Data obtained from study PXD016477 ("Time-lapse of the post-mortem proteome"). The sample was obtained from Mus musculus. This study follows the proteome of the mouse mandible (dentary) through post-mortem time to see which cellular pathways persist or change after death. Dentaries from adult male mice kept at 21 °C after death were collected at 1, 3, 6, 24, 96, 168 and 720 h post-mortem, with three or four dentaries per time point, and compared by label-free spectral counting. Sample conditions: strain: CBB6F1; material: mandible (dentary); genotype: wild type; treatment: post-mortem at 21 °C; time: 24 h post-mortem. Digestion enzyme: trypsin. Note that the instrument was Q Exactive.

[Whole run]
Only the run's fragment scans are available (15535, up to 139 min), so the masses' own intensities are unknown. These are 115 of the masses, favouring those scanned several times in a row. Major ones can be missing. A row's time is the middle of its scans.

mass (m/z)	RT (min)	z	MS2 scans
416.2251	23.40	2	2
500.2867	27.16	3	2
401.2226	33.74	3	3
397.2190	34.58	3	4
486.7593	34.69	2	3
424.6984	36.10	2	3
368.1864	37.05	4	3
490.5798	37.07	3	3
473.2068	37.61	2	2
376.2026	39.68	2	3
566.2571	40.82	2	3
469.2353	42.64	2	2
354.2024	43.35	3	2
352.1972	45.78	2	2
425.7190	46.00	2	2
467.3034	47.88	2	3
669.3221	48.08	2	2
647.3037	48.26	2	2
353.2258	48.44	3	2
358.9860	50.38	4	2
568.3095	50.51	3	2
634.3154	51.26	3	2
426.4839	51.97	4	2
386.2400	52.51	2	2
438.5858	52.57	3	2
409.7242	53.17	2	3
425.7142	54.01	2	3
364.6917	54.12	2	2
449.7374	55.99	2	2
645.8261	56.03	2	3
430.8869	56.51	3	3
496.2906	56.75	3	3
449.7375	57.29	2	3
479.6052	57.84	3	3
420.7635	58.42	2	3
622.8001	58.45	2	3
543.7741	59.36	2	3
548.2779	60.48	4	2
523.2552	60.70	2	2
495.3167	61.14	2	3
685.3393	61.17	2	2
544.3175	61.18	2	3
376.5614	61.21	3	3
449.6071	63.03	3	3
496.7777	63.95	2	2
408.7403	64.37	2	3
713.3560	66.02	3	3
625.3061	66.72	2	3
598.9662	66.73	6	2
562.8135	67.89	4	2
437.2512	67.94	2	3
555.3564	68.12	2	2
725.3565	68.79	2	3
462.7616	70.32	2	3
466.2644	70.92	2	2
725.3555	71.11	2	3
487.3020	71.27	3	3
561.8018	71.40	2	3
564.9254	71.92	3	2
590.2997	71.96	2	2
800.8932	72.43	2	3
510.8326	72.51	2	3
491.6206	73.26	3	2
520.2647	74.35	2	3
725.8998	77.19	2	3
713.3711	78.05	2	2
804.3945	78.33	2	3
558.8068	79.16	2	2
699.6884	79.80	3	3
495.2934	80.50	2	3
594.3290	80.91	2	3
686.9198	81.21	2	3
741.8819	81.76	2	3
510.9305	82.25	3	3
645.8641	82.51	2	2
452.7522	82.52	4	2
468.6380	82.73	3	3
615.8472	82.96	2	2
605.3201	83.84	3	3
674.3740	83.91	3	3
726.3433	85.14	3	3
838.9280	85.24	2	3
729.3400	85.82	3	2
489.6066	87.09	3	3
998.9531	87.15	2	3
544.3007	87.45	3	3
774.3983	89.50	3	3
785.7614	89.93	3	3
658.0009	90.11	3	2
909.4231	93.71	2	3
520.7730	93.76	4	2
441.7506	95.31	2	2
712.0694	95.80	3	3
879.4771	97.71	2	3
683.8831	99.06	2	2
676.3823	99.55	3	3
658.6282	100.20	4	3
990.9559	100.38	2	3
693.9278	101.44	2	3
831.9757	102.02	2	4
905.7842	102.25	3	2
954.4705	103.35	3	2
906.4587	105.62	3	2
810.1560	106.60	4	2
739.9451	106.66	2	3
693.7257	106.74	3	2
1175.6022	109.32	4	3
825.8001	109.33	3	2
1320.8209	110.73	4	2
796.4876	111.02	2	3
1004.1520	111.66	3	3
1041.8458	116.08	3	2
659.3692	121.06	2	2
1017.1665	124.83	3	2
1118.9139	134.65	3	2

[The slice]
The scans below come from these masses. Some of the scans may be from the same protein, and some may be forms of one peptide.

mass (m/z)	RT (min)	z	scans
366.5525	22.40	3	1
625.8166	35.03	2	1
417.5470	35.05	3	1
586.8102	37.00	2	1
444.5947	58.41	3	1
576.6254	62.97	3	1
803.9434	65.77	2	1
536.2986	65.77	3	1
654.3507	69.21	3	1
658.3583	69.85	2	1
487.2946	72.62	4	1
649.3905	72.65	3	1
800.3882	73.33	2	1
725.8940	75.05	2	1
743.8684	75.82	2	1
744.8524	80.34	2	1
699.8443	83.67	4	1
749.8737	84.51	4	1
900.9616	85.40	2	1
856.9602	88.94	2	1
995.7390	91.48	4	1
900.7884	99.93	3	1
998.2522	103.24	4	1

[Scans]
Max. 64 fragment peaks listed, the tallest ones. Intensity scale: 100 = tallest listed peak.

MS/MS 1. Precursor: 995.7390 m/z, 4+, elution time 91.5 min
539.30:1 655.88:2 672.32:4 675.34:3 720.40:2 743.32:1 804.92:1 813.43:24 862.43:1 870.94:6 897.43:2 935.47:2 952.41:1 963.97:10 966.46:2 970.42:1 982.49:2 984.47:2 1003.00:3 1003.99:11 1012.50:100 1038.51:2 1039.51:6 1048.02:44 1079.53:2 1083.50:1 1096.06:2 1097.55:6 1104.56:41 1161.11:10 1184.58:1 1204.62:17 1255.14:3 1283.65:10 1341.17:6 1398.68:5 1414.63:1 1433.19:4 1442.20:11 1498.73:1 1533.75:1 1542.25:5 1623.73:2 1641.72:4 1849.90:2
Candidates, best first:
1) VQVETDPQSLSDDGTSLLAPGEDGEEQNIIFRHNIR, probability 99%
Fragment matches: y4 = 539.30, y10^2+ = 655.88, y11^2+ +E = 720.40, y13^2+ +GE = 813.43, y14^2+ +D = 870.94, y15^2+ +E = 935.47, y16^2+ +G = 963.97, y17^2+ +P = 1012.50, y17^3+ = 675.34, y18^2+ +A = 1048.02, y19^2+ +L = 1104.56, y20^2+ +L = 1161.11, y21^2+ +S = 1204.62, y22^2+ +T = 1255.14, y23^2+ +G = 1283.65, y24^2+ +D = 1341.17, y25^2+ +D = 1398.68, y26^2+ +S = 1442.20, y28^2+ +SL = 1542.25, b6 = 672.32, b8 +PQ = 897.43, b9 +S = 984.47, b10 +L = 1097.55, b11 +S = 1184.58, b13 +DD = 1414.63, y13-NH3^2+ = 804.92, y14-NH3^2+ = 862.43, y17-NH3^2+ = 1003.99, y18-NH3^2+ = 1039.51, y19-NH3^2+ = 1096.06, y26-H2O^2+ = 1433.19, y28-NH3^2+ = 1533.75, b9-H2O = 966.46, b10-H2O = 1079.53, b16-H2O = 1641.72

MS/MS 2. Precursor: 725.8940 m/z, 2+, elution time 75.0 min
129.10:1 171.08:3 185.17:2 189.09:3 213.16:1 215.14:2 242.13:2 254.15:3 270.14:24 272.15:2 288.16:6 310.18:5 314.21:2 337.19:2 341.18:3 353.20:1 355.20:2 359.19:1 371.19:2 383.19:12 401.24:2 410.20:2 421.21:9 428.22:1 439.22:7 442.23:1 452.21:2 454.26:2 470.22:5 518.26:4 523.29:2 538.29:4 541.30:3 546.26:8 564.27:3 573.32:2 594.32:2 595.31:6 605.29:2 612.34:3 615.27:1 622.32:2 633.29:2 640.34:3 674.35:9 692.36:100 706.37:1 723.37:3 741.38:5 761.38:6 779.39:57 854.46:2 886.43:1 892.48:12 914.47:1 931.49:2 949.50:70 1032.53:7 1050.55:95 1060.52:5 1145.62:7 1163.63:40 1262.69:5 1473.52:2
Candidates, best first:
1) STVLTGLSPGVEYK, probability 99%
Fragment matches: y2 +YK = 310.18, y3 +E = 439.22, y4 +V = 538.29, y5 +G = 595.31, y6 +P = 692.36, y7 +S = 779.39, y8 +L = 892.48, y9 +G = 949.50, y10 +T = 1050.55, y11 +L = 1163.63, y12 +V = 1262.69, b2 +ST = 189.09, b3 +V = 288.16, b4 +L = 401.24, y1-H2O = 129.10, y3-H2O = 421.21, y6-H2O = 674.35, y7-H2O = 761.38, y9-H2O = 931.49, y10-H2O = 1032.53, y11-H2O = 1145.62, y11-H2O^2+ = 573.32, b2-H2O = 171.08, b3-H2O = 270.14, b6-H2O = 541.30, internal-VL-CO = 185.17, internal-VL = 213.16, internal-LT = 215.14, internal-PGV = 254.15, internal-TVL = 314.21, internal-SPGV = 341.18, internal-GLSP = 355.20, internal-TGLS = 359.19, internal-PGVE = 383.19, internal-PGVEY = 546.26

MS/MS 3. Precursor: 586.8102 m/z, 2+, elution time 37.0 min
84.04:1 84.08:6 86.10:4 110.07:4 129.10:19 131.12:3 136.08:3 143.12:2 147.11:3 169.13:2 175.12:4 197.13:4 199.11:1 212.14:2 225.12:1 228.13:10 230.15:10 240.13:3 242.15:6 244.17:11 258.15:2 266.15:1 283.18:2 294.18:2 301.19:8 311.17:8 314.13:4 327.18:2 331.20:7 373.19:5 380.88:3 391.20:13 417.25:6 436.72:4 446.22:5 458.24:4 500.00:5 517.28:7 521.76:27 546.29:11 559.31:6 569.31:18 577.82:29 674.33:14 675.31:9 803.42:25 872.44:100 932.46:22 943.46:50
Candidates, best first:
1) TKAPTDIDSPK, probability 99%
Fragment matches: y1 +K = 147.11, y2 +P = 244.17, y3 +S = 331.20, y4 +D = 446.22, y5 +I = 559.31, y6 +D = 674.33, y8 +PT = 872.44, y8^2+ = 436.72, y9 +A = 943.46, b2 +TK = 230.15, b3 +A = 301.19, y1-H2O = 129.10, b2-H2O = 212.14, b3-H2O = 283.18, internal-PT = 199.11, internal-PTD = 314.13, K-NH3 immonium = 84.08, L/I immonium = 86.10

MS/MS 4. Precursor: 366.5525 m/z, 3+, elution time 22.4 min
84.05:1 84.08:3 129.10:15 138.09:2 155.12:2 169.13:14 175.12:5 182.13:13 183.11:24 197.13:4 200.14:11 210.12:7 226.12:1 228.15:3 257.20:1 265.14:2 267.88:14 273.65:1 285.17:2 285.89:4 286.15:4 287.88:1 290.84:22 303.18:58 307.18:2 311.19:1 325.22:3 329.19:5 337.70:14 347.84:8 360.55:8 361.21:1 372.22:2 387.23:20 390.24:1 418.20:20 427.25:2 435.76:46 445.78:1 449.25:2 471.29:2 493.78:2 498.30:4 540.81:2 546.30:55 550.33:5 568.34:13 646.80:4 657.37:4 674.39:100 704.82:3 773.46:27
Candidates, best first:
1) QVPVKKDQR, probability 99%
Fragment matches: y1 +R = 175.12, y2 +Q = 303.18, y3 +D = 418.20, y4 +K = 546.30, y4^2+ = 273.65, y5 +K = 674.39, y5^2+ = 337.70, y6 +V = 773.46, y6^2+ = 387.23, y7^2+ +P = 435.76, y7^3+ = 290.84, y2-H2O = 285.17, y2-NH3 = 286.15, y4-NH3^2+ = 265.14, y5-NH3 = 657.37, y5-NH3^2+ = 329.19, y7-NH3^2+ = 427.25, b2-H2O = 210.12, b3-H2O = 307.18, a2 = 200.14, prec-H2O^3+ = 360.55, internal-VP-CO = 169.13, internal-VP = 197.13, internal-KK = 257.20, internal-PVK = 325.22, internal-KKD = 372.22, Q-NH3 immonium = 84.05, K-NH3 immonium = 84.08

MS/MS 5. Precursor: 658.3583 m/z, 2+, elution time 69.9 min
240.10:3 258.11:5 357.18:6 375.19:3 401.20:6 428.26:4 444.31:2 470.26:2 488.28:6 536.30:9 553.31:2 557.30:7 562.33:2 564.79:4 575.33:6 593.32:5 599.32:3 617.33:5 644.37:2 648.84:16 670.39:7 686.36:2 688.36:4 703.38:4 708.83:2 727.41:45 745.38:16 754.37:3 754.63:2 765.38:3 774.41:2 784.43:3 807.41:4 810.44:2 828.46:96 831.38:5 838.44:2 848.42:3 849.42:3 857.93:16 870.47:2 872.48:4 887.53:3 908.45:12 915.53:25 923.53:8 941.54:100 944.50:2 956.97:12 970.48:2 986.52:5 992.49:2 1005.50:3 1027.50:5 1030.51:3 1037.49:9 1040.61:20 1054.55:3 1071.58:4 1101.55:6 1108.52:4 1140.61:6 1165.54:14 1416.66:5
Candidates, best first:
1) SSTVLTGLRPGVE, probability 90%
Fragment matches: y4 = 401.20, y5 +R = 557.30, y6 +L = 670.39, y7 +G = 727.41, y8 +T = 828.46, y9 +L = 941.54, y10 +V = 1040.61, b4 = 375.19, b9 = 915.53, y8-H2O = 810.44, y9-H2O = 923.53, y11-H2O^2+ = 562.33, b3-H2O = 258.11, b4-H2O = 357.18, b5-H2O = 470.26, a9 = 887.53, internal-TGLR = 428.26

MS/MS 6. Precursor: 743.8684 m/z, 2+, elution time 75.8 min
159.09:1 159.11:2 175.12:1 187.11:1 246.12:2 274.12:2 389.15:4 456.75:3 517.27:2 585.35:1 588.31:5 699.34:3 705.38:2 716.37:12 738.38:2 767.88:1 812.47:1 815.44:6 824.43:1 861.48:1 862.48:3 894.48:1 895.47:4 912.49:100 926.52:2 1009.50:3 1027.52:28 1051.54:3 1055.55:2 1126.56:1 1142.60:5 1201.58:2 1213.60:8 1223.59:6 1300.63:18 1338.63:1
Candidates, best first:
1) SVSWDPVQANIDR, probability 99%
Fragment matches: y1 +R = 175.12, y4 +NID = 517.27, y5 +A = 588.31, y6 +Q = 716.37, y7 +V = 815.44, y8 +P = 912.49, y8^2+ = 456.75, y9 +D = 1027.52, y10 +W = 1213.60, y11 +S = 1300.63, b2 +SV = 187.11, y6-NH3 = 699.34, y8-H2O = 894.48, y8-NH3 = 895.47, y9-H2O = 1009.50, a2 = 159.11, internal-SWD = 389.15, W immonium = 159.09

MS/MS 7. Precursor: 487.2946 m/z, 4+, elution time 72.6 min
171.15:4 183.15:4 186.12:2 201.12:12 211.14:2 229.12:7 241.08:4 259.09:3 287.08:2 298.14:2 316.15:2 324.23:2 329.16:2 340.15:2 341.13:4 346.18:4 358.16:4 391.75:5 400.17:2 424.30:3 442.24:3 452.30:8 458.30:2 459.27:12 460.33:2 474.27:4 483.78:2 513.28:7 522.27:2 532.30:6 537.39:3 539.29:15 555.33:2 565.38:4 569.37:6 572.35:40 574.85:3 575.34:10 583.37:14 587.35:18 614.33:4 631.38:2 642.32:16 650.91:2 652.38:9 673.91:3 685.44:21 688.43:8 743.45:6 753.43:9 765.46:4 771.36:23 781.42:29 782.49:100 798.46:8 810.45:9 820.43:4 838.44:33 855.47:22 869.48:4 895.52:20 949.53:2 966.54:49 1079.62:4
Candidates, best first:
1) VVPIRGDLEGKPILLNGR, probability 90%
Fragment matches: y3 +NGR = 346.18, y4 +L = 459.27, y5 +L = 572.35, y6 +I = 685.44, y7 +P = 782.49, y7^2+ = 391.75, b5 = 565.38, y3-NH3 = 329.16, y4-NH3 = 442.24, y5-NH3 = 555.33, y7-NH3 = 765.46, y10-NH3 = 1079.62, a2 = 171.15, a5 = 537.39, internal-PIL = 324.23, internal-DLE-H2O = 340.15, internal-DLE = 358.16, internal-PIRGD = 539.29, internal-PIRGDL = 652.38

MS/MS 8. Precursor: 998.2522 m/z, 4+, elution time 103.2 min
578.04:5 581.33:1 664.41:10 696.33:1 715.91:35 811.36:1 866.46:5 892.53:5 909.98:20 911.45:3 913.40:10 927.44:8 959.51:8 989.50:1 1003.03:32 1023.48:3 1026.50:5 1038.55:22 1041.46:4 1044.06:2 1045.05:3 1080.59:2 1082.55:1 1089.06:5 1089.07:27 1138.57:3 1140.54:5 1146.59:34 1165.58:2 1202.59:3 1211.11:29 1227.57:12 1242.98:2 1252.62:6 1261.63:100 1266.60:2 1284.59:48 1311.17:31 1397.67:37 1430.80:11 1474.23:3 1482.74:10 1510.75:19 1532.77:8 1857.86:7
Candidates, best first:
1) TEIDGPTNVVTNQVTEDTASVSWDPVRADIDKYVVR, probability 90%
Fragment matches: y5 = 664.41, y7 +ID = 892.53, y12 = 1430.80, y12^2+ = 715.91, y14^2+ +WD = 866.46, y15^2+ +S = 909.98, y16^2+ +V = 959.51, y17^2+ +S = 1003.03, y18^2+ +A = 1038.55, y19^2+ +T = 1089.07, y20^2+ +D = 1146.59, y21^2+ +E = 1211.11, y22^2+ +T = 1261.63, y23^2+ +V = 1311.17, y26^2+ +TNQ = 1482.74, b9 = 927.44, y21-NH3^2+ = 1202.59, y22-H2O^2+ = 1252.62, y26-NH3^2+ = 1474.23

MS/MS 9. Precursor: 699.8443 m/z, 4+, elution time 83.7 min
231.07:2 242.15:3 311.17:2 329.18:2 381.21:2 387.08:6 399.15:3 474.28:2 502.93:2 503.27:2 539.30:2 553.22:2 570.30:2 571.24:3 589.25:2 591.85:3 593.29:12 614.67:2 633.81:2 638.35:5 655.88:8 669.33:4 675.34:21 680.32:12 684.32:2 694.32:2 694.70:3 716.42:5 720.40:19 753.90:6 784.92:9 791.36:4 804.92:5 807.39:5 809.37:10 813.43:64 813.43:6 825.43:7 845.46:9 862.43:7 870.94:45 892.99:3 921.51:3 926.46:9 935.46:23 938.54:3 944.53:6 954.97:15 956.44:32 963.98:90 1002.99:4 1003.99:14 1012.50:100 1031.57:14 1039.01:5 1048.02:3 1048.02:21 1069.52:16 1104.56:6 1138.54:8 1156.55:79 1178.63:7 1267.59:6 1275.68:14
Against scan 1, this peptide measures about 1183.58 Da lighter. The peaks in common include that scan's y13^2+, y14^2+, y15^2+, y16^2+, y17^2+, y17^3+, y18^2+ and y19^2+.
Candidates, best first:
1) DDGTSLLAPGEDGEEQNIIFRHNIR, probability 99%
Fragment matches: y4 = 539.30, y9^2+ = 591.85, y10^2+ +Q = 655.88, y11^2+ +E = 720.40, y12^2+ +E = 784.92, y13^2+ +G = 813.43, y14^2+ +D = 870.94, y15^2+ +E = 935.46, y16^2+ +G = 963.98, y17^2+ +P = 1012.50, y17^3+ = 675.34, y18^2+ +A = 1048.02, y19^2+ +L = 1104.56, b6 = 589.25, y7-NH3 = 938.54, y13-NH3^2+ = 804.92, y14-NH3^2+ = 862.43, y15-H2O^2+ = 926.46, y16-H2O^2+ = 954.97, y17-NH3^2+ = 1003.99, y18-H2O^2+ = 1039.01, b6-H2O = 571.24, b7-H2O = 684.32, internal-PGED = 399.15

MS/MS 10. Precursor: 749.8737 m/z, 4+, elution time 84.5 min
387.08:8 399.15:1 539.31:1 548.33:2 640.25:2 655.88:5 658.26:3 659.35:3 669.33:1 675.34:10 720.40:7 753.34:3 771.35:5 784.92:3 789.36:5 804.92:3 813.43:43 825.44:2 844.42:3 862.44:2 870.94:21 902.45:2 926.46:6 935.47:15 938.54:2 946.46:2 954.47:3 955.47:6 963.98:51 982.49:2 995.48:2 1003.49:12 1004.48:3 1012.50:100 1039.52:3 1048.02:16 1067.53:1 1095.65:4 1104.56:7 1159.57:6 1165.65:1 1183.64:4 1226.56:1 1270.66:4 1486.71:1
Relative to scan 9, the neutral mass is about 200.12 Da heavier. Recurring here: that scan's y13^2+, y14^2+, y15^2+, y16^2+, y17^2+, y17^3+, y18^2+ and y19^2+. Moved by the same mass: scan 9's b6 to 789.36 (b8 here).
Candidates, best first:
1) LSDDGTSLLAPGEDGEEQNIIFRHNIR, probability 90%
Fragment matches: y4 = 539.31, y10^2+ = 655.88, y11^2+ +E = 720.40, y12^2+ +E = 784.92, y13^2+ +G = 813.43, y14^2+ +D = 870.94, y15^2+ +E = 935.47, y16^2+ +G = 963.98, y17^2+ +P = 1012.50, y17^3+ = 675.34, y18^2+ +A = 1048.02, y19^2+ +L = 1104.56, b8 = 789.36, b9 +L = 902.45, y6-NH3 = 825.44, y7-NH3 = 938.54, y13-NH3^2+ = 804.92, y14-NH3^2+ = 862.44, y15-H2O^2+ = 926.46, y17-H2O^2+ = 1003.49, b8-H2O = 771.35, b10-H2O = 955.47, internal-PGED = 399.15

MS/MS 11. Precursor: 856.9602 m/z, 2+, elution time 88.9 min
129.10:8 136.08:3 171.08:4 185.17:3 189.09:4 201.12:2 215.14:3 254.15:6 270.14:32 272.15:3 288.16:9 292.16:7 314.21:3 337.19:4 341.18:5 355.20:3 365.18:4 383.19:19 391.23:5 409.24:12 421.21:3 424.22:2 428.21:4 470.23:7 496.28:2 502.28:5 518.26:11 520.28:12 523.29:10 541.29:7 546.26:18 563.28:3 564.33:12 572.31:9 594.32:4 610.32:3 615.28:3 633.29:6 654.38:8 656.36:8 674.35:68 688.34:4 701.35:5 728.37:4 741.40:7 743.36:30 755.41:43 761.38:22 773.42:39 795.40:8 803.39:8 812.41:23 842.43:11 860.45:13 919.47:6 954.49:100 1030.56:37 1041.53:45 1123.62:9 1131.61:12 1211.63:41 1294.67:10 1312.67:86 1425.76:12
Relative to scan 2, the neutral mass is about 262.13 Da heavier. The peaks in common include scan 2's b2 and b3. Shifted by that mass: scan 2's y2 to 572.31 (y4 here), y3 to 701.35 (y5 here), y6 to 954.49 (y8 here), y7 to 1041.53 (y9 here), y9 to 1211.63 (y11 here).
Candidates, best first:
1) STVLTGLSPGVEYKVY, probability 99%
Fragment matches: y3 +KVY = 409.24, y4 +Y = 572.31, y5 +E = 701.35, y8 +PGV = 954.49, y9 +S = 1041.53, y11 +GL = 1211.63, y12 +T = 1312.67, y13 +L = 1425.76, b2 +ST = 189.09, b3 +V = 288.16, b5 +LT = 502.28, y3-H2O = 391.23, y12-H2O = 1294.67, b2-H2O = 171.08, b3-H2O = 270.14, b6-H2O = 541.29, b7-H2O = 654.38, internal-TV = 201.12, internal-LT = 215.14, internal-PGV = 254.15, internal-YK = 292.16, internal-TVL = 314.21, internal-SPGV = 341.18, internal-GLSP = 355.20, internal-PGVE = 383.19, internal-EYK = 421.21, internal-VEYK = 520.28, internal-PGVEY = 546.26, internal-PGVEYK = 674.35, Y immonium = 136.08

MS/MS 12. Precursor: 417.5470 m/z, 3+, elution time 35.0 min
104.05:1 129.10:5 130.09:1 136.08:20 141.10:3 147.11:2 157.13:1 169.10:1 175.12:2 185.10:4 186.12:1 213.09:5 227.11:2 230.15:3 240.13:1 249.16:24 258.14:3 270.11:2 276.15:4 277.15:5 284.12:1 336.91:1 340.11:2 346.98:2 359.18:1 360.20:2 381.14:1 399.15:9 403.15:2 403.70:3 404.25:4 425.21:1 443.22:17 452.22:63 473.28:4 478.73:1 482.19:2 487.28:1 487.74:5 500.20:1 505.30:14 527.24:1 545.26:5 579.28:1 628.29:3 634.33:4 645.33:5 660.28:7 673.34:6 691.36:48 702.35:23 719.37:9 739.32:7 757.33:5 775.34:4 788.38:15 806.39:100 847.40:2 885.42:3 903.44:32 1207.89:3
Candidates, best first:
1) YIAPDGETKEK, probability 99%
Fragment matches: y1 +K = 147.11, y2 +E = 276.15, y3 +K = 404.25, y4 +T = 505.30, y6 +GE = 691.36, y7 +D = 806.39, y7^2+ = 403.70, y8 +P = 903.44, y8^2+ = 452.22, y9^2+ +A = 487.74, b2 +YI = 277.15, y1-H2O = 129.10, y1-NH3 = 130.09, y2-H2O = 258.14, y4-H2O = 487.28, y7-H2O = 788.38, y8-H2O^2+ = 443.22, y9-H2O^2+ = 478.73, a2 = 249.16, internal-AP-CO = 141.10, internal-AP = 169.10, internal-PD = 213.09, internal-TK = 230.15, internal-PDG = 270.11, internal-APD = 284.12, internal-DGET = 403.15, internal-PDGET = 500.20, internal-PDGETK = 628.29, Y immonium = 136.08

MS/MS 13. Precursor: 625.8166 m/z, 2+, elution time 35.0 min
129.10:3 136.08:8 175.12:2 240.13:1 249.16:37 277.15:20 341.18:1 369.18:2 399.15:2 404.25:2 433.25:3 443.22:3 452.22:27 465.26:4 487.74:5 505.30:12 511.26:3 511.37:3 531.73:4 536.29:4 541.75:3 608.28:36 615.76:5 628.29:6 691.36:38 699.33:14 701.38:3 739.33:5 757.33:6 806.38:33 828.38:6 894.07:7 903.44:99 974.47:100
The same neutral mass as scan 12, at another charge and at about the same time. The peaks in common include that scan's b2, y3, y4, y6, y7, y8, y8^2+ and y9^2+.
Candidates, best first:
1) YIAPDGETKEK, probability 99%
Fragment matches: y3 +KEK = 404.25, y4 +T = 505.30, y6 +GE = 691.36, y7 +D = 806.38, y8 +P = 903.44, y8^2+ = 452.22, y9 +A = 974.47, y9^2+ = 487.74, b2 +YI = 277.15, y1-H2O = 129.10, y8-H2O^2+ = 443.22, a2 = 249.16, internal-PDGE = 399.15, internal-PDGETK = 628.29, Y immonium = 136.08

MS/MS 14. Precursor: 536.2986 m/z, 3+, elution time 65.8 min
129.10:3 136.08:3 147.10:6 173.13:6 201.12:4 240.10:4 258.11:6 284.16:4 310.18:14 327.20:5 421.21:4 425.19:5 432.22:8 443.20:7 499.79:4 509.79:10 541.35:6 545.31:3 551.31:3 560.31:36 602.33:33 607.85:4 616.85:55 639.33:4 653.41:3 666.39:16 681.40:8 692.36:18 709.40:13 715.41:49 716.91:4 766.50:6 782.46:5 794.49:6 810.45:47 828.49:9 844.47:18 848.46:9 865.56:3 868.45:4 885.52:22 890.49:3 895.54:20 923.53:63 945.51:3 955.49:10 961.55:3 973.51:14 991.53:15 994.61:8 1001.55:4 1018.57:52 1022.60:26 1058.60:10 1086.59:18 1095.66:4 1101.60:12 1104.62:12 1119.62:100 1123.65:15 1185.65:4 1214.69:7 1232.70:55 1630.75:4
Compared with scan 5, this peptide measures about 291.17 Da heavier. Shifted by that mass: scan 5's y4 to 692.36 (y6 here), y5 to 848.46 (y7 here), y6 to 961.55 (y8 here), y7 to 1018.57 (y9 here), y8 to 1119.62 (y10 here).
Candidates, best first:
1) SSTVLTGLRPGVEYK, probability 99%
Fragment matches: y2 +YK = 310.18, y6 = 692.36, y7 +R = 848.46, y8 +L = 961.55, y9 +G = 1018.57, y9^2+ = 509.79, y10 +T = 1119.62, y10^2+ = 560.31, y11 +L = 1232.70, y11^2+ = 616.85, y12^2+ +V = 666.39, y13^2+ +T = 716.91, y1-H2O = 129.10, y3-H2O = 421.21, y9-NH3 = 1001.55, y10-H2O = 1101.60, y10-H2O^2+ = 551.31, y11-H2O = 1214.69, y11-H2O^2+ = 607.85, b3-H2O = 258.11, internal-TV-CO = 173.13, internal-TV = 201.12, Y immonium = 136.08

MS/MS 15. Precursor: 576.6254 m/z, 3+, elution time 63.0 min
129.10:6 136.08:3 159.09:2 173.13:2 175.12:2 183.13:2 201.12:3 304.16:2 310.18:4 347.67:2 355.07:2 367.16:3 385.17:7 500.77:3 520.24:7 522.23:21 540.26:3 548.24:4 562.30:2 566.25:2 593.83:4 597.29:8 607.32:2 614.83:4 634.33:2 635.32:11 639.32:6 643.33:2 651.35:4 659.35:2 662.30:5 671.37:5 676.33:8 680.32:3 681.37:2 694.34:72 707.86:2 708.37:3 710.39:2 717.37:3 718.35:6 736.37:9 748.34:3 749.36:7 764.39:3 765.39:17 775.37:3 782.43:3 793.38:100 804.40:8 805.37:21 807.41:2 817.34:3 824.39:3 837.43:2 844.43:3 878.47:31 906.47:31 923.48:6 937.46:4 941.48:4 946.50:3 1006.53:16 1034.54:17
Candidates, best first:
1) SRYDITGLQPGTEYK, probability 99%
Fragment matches: y2 +YK = 310.18, y4 +TE = 540.26, y5 +G = 597.29, y6 +P = 694.34, y6^2+ = 347.67, b4 = 522.23, b5 +I = 635.32, b6 +T = 736.37, b7 +G = 793.38, b8 +L = 906.47, b9 +Q = 1034.54, y1-H2O = 129.10, y6-H2O = 676.33, y7-H2O = 804.40, y7-NH3 = 805.37, b6-H2O = 718.35, b7-H2O = 775.37, a5 = 607.32, a7 = 765.39, a8 = 878.47, a9 = 1006.53, internal-PGTE = 385.17, internal-PGTEY = 548.24, Y immonium = 136.08

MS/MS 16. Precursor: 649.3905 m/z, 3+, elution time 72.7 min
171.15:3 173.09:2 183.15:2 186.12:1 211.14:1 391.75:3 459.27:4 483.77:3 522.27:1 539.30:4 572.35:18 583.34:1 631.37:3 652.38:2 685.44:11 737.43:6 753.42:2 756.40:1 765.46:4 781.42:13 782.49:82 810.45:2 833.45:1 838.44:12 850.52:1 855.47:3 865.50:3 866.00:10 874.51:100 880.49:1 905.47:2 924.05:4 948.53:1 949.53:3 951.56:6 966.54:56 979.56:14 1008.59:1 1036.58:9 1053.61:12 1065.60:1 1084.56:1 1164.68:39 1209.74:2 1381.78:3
The same neutral mass as scan 7, in a different charge state and at about the same time. Recurring here: that scan's y4, y5, y6, y7 and y7^2+.
Candidates, best first:
1) VVPIRGDLEGKPILLNGR, probability 99%
Fragment matches: y4 = 459.27, y5 +L = 572.35, y6 +I = 685.44, y7 +P = 782.49, y7^2+ = 391.75, y11 = 1209.74, y13 +GD = 1381.78, y16^2+ +PIR = 874.51, y16^3+ = 583.34, y17^2+ +V = 924.05, b7 = 737.43, b8 +L = 850.52, b9 +E = 979.56, b10 +G = 1036.58, b11 +K = 1164.68, b12^2+ +P = 631.37, y7-NH3 = 765.46, y16-H2O^2+ = 865.50, y16-NH3^2+ = 866.00, a2 = 171.15, a9 = 951.56, a10 = 1008.59, internal-PI-CO = 183.15, internal-GK = 186.12, internal-PI = 211.14, internal-PIRGD = 539.30, internal-PIRGDL = 652.38

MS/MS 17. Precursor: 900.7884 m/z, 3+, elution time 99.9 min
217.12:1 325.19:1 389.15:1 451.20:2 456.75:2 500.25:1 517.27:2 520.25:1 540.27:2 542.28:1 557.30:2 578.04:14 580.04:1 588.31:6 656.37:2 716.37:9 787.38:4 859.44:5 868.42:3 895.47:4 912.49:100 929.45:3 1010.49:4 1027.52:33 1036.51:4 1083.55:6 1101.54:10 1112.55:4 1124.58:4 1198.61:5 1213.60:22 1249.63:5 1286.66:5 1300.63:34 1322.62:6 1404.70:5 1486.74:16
Against scan 6, the neutral mass is about 1213.62 Da heavier. Shared peaks include scan 6's y4, y5, y6, y8, y8^2+, y9, y10 and y11.
Candidates, best first:
1) LVTDQVTENTLSVSWDPVQANIDR, probability 90%
Fragment matches: y4 = 517.27, y5 +A = 588.31, y6 +Q = 716.37, y8 +PV = 912.49, y8^2+ = 456.75, y9 +D = 1027.52, y10 +W = 1213.60, y11 +S = 1300.63, y13 +SV = 1486.74, b6 = 656.37, b10 = 1101.54, y4-NH3 = 500.25, y8-NH3 = 895.47, y9-NH3 = 1010.49, b5-NH3 = 540.27, b10-H2O = 1083.55, internal-PVQ = 325.19, internal-SWD = 389.15

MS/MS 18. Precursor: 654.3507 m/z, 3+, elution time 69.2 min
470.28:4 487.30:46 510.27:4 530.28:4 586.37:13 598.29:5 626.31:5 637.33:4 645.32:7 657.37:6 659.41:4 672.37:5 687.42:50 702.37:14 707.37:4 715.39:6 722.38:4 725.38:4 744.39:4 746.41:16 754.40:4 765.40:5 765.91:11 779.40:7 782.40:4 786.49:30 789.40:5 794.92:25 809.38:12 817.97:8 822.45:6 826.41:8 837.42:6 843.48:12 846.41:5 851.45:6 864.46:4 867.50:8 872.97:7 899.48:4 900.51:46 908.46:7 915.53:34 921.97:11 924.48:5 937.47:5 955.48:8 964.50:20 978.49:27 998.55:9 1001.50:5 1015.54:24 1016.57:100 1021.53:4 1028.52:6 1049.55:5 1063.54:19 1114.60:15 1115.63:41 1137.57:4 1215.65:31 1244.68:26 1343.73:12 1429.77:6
Candidates, best first:
1) YGPLTGQEVTEVTVPKSR, probability 99%
Fragment matches: y4 = 487.30, y5 +V = 586.37, y6 +T = 687.42, y7 +V = 786.49, y8 +E = 915.53, y9 +T = 1016.57, y10 +V = 1115.63, y11 +E = 1244.68, y13 +GQ = 1429.77, y13^2+ = 715.39, y14^2+ +T = 765.91, y15^2+ +L = 822.45, y17^2+ +GP = 899.48, b8 = 846.41, y4-NH3 = 470.28, y9-H2O = 998.55, b10-H2O = 1028.52

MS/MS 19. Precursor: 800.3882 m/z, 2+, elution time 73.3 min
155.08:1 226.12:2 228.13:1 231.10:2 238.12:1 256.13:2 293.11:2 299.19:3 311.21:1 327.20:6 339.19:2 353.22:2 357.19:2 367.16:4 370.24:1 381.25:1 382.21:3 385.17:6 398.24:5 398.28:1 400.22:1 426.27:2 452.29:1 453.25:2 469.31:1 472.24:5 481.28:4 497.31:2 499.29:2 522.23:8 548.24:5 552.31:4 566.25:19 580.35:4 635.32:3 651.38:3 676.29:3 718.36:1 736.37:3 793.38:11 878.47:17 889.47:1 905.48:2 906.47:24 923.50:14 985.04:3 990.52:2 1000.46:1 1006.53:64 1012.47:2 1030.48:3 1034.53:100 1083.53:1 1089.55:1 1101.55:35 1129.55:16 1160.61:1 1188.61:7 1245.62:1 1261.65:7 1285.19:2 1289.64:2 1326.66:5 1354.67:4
Relative to scan 15, the neutral mass is about 128.09 Da lighter. Shared peaks include that scan's b4, b5, b6, b7, b8 and b9. Moved by the same mass: scan 15's y6 to 566.25 (y5 here).
Candidates, best first:
1) SRYDITGLQPGTEY, probability 99%
Fragment matches: y5 = 566.25, b4 = 522.23, b5 +I = 635.32, b6 +T = 736.37, b7 +G = 793.38, b8 +L = 906.47, b9 +Q = 1034.53, b11 +PG = 1188.61, b12 +T = 1289.64, y2-H2O = 293.11, y5-H2O = 548.24, y6-H2O = 676.29, a8 = 878.47, a9 = 1006.53, a11 = 1160.61, a12 = 1261.65, internal-PG = 155.08, internal-QP = 226.12, internal-TE = 231.10, internal-PGT-H2O = 238.12, internal-PGT = 256.13, internal-PGTE = 385.17, internal-TGLQ = 400.22

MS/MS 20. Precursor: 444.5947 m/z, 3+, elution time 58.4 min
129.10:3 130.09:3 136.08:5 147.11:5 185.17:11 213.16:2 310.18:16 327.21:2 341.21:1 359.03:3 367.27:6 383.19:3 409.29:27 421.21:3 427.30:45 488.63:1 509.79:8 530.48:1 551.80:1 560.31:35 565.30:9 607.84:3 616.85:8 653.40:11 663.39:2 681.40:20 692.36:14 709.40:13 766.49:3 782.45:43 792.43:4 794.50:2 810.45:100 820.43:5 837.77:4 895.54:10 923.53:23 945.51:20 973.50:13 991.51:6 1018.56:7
Relative to scan 14, this peptide measures about 275.11 Da lighter. Recurring here: that scan's y2, y6, y9^2+, y10^2+ and y11^2+.
Candidates, best first:
1) VLTGLRPGVEYK, probability 99%
Fragment matches: y1 +K = 147.11, y2 +Y = 310.18, y6 = 692.36, y9^2+ +GLR = 509.79, y10^2+ +T = 560.31, y11^2+ +L = 616.85, b2 +VL = 213.16, b8 = 794.50, y1-H2O = 129.10, y1-NH3 = 130.09, y3-H2O = 421.21, y10-NH3^2+ = 551.80, a2 = 185.17, internal-PGVE = 383.19, Y immonium = 136.08

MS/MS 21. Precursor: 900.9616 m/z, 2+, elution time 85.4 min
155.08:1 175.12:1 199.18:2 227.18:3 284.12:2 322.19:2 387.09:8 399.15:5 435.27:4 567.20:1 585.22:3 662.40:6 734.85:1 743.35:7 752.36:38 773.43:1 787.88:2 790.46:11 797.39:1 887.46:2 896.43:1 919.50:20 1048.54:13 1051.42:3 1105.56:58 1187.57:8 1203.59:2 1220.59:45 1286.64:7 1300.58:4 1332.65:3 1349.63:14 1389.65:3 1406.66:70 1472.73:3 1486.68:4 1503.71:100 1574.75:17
Candidates, best first:
1) LLAPGEDGEEQNIIFR, probability 99%
Fragment matches: y1 +R = 175.12, y2 +F = 322.19, y3 +I = 435.27, y5 +NI = 662.40, y6 +Q = 790.46, y7 +E = 919.50, y8 +E = 1048.54, y9 +G = 1105.56, y10 +D = 1220.59, y11 +E = 1349.63, y12 +G = 1406.66, y13 +P = 1503.71, y13^2+ = 752.36, y14 +A = 1574.75, y14^2+ = 787.88, b2 +LL = 227.18, y6-NH3 = 773.43, y13-NH3 = 1486.68, y13-H2O^2+ = 743.35, a2 = 199.18, internal-PG = 155.08, internal-PGE = 284.12, internal-PGED = 399.15, internal-PGEDGE = 585.22

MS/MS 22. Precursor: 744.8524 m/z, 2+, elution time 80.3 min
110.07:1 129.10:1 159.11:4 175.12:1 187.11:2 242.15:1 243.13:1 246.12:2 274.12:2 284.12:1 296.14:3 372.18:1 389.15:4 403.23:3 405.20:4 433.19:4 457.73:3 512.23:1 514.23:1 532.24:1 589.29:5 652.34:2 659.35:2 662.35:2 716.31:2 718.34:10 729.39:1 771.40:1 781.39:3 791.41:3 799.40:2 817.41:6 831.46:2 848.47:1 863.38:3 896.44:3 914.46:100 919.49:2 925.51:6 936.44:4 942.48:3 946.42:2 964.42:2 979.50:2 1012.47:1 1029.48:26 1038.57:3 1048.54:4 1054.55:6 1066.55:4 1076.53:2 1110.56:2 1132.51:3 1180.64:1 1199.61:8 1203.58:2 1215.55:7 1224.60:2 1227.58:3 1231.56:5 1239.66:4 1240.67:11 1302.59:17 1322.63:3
Candidates, best first:
1) SVSWDPVEADIDR, probability 99%
Fragment matches: y1 +R = 175.12, y3 +ID = 403.23, y5 +AD = 589.29, y6 +E = 718.34, y7 +V = 817.41, y8 +P = 914.46, y8^2+ = 457.73, y9 +D = 1029.48, y11 +SW = 1302.59, b2 +SV = 187.11, y7-H2O = 799.40, y8-H2O = 896.44, internal-SW-CO = 246.12, internal-SW = 274.12, internal-SWD = 389.15, internal-PVEAD = 512.23

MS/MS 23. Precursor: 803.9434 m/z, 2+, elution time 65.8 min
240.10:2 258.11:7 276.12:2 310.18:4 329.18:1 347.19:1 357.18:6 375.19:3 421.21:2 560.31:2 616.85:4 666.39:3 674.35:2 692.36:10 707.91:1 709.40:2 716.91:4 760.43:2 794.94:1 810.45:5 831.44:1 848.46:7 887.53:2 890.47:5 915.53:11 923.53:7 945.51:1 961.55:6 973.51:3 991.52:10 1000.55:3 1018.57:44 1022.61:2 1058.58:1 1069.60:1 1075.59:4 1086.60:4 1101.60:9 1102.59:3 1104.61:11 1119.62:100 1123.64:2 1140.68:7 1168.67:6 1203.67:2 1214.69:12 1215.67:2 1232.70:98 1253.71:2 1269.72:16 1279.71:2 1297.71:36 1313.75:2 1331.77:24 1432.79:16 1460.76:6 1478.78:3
The same neutral mass as scan 14, in a different charge state and at about the same time. The peaks in common include that scan's y8, y9, y10, y10^2+, y11, y11^2+, y12^2+ and y13^2+.
Candidates, best first:
1) SSTVLTGLRPGVEYK, probability 99%
Fragment matches: y2 +YK = 310.18, y6 = 692.36, y7 +R = 848.46, y8 +L = 961.55, y9 +G = 1018.57, y10 +T = 1119.62, y10^2+ = 560.31, y11 +L = 1232.70, y11^2+ = 616.85, y12 +V = 1331.77, y12^2+ = 666.39, y13^2+ +T = 716.91, y14^2+ +S = 760.43, b3 +SST = 276.12, b4 +V = 375.19, b9 = 915.53, b11 +PG = 1069.60, b12 +V = 1168.67, b13 +E = 1297.71, b14 +Y = 1460.76, y3-H2O = 421.21, y6-H2O = 674.35, y7-NH3 = 831.44, y10-H2O = 1101.60, y10-NH3 = 1102.59, y11-H2O = 1214.69, y11-NH3 = 1215.67, y12-H2O = 1313.75, y13-H2O^2+ = 707.91, b3-H2O = 258.11, b4-H2O = 357.18, b13-H2O = 1279.71, a4 = 347.19, a9 = 887.53, a12 = 1140.68, a13 = 1269.72, prec-H2O^2+ = 794.94

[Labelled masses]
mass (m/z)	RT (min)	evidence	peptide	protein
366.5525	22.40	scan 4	QVPVKKDQR	Tnn
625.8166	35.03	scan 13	YIAPDGETKEK	Tnn
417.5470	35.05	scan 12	YIAPDGETKEK	Tnn
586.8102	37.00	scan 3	TKAPTDIDSPK	Tnn
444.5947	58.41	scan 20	VLTGLRPGVEYK	Tnn
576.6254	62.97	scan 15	SRYDITGLQPGTEYK	Tnn
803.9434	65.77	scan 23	SSTVLTGLRPGVEYK	Tnn
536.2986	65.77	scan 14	SSTVLTGLRPGVEYK	Tnn
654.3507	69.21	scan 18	YGPLTGQEVTEVTVPKSR	Tnn
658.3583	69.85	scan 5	SSTVLTGLRPGVE	Tnn
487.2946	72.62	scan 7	VVPIRGDLEGKPILLNGR	Tnn
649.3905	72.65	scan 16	VVPIRGDLEGKPILLNGR	Tnn
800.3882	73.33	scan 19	SRYDITGLQPGTEY	Tnn
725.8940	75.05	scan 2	STVLTGLSPGVEYK	Tnn
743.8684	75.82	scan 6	SVSWDPVQANIDR	Tnn
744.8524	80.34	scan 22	SVSWDPVEADIDR	Tnn
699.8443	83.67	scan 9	DDGTSLLAPGEDGEEQNIIFRHNIR	Tnn
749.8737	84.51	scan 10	LSDDGTSLLAPGEDGEEQNIIFRHNIR	Tnn
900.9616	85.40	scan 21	LLAPGEDGEEQNIIFR	Tnn
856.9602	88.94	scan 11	STVLTGLSPGVEYKVY	Tnn
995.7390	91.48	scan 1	VQVETDPQSLSDDGTSLLAPGEDGEEQNIIFRHNIR	Tnn
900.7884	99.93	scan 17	LVTDQVTENTLSVSWDPVQANIDR	Tnn
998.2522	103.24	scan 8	TEIDGPTNVVTNQVTEDTASVSWDPVRADIDKYVVR	Tnn

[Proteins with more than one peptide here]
- Scans 1, 2, 3, 4, 5, 6, 7, 8, 9, 10, 11, 12, 13, 14, 15, 16, 17, 18, 19, 20, 21, 22 and 23: 20 peptides of Tenascin-N (Tnn, Q80Z71). These scans cover residues 56-91, 385-402, 406-420, 423-487, 548-560, 574-598, 613-623, 625-648 and 670-684 of its 1560 residues.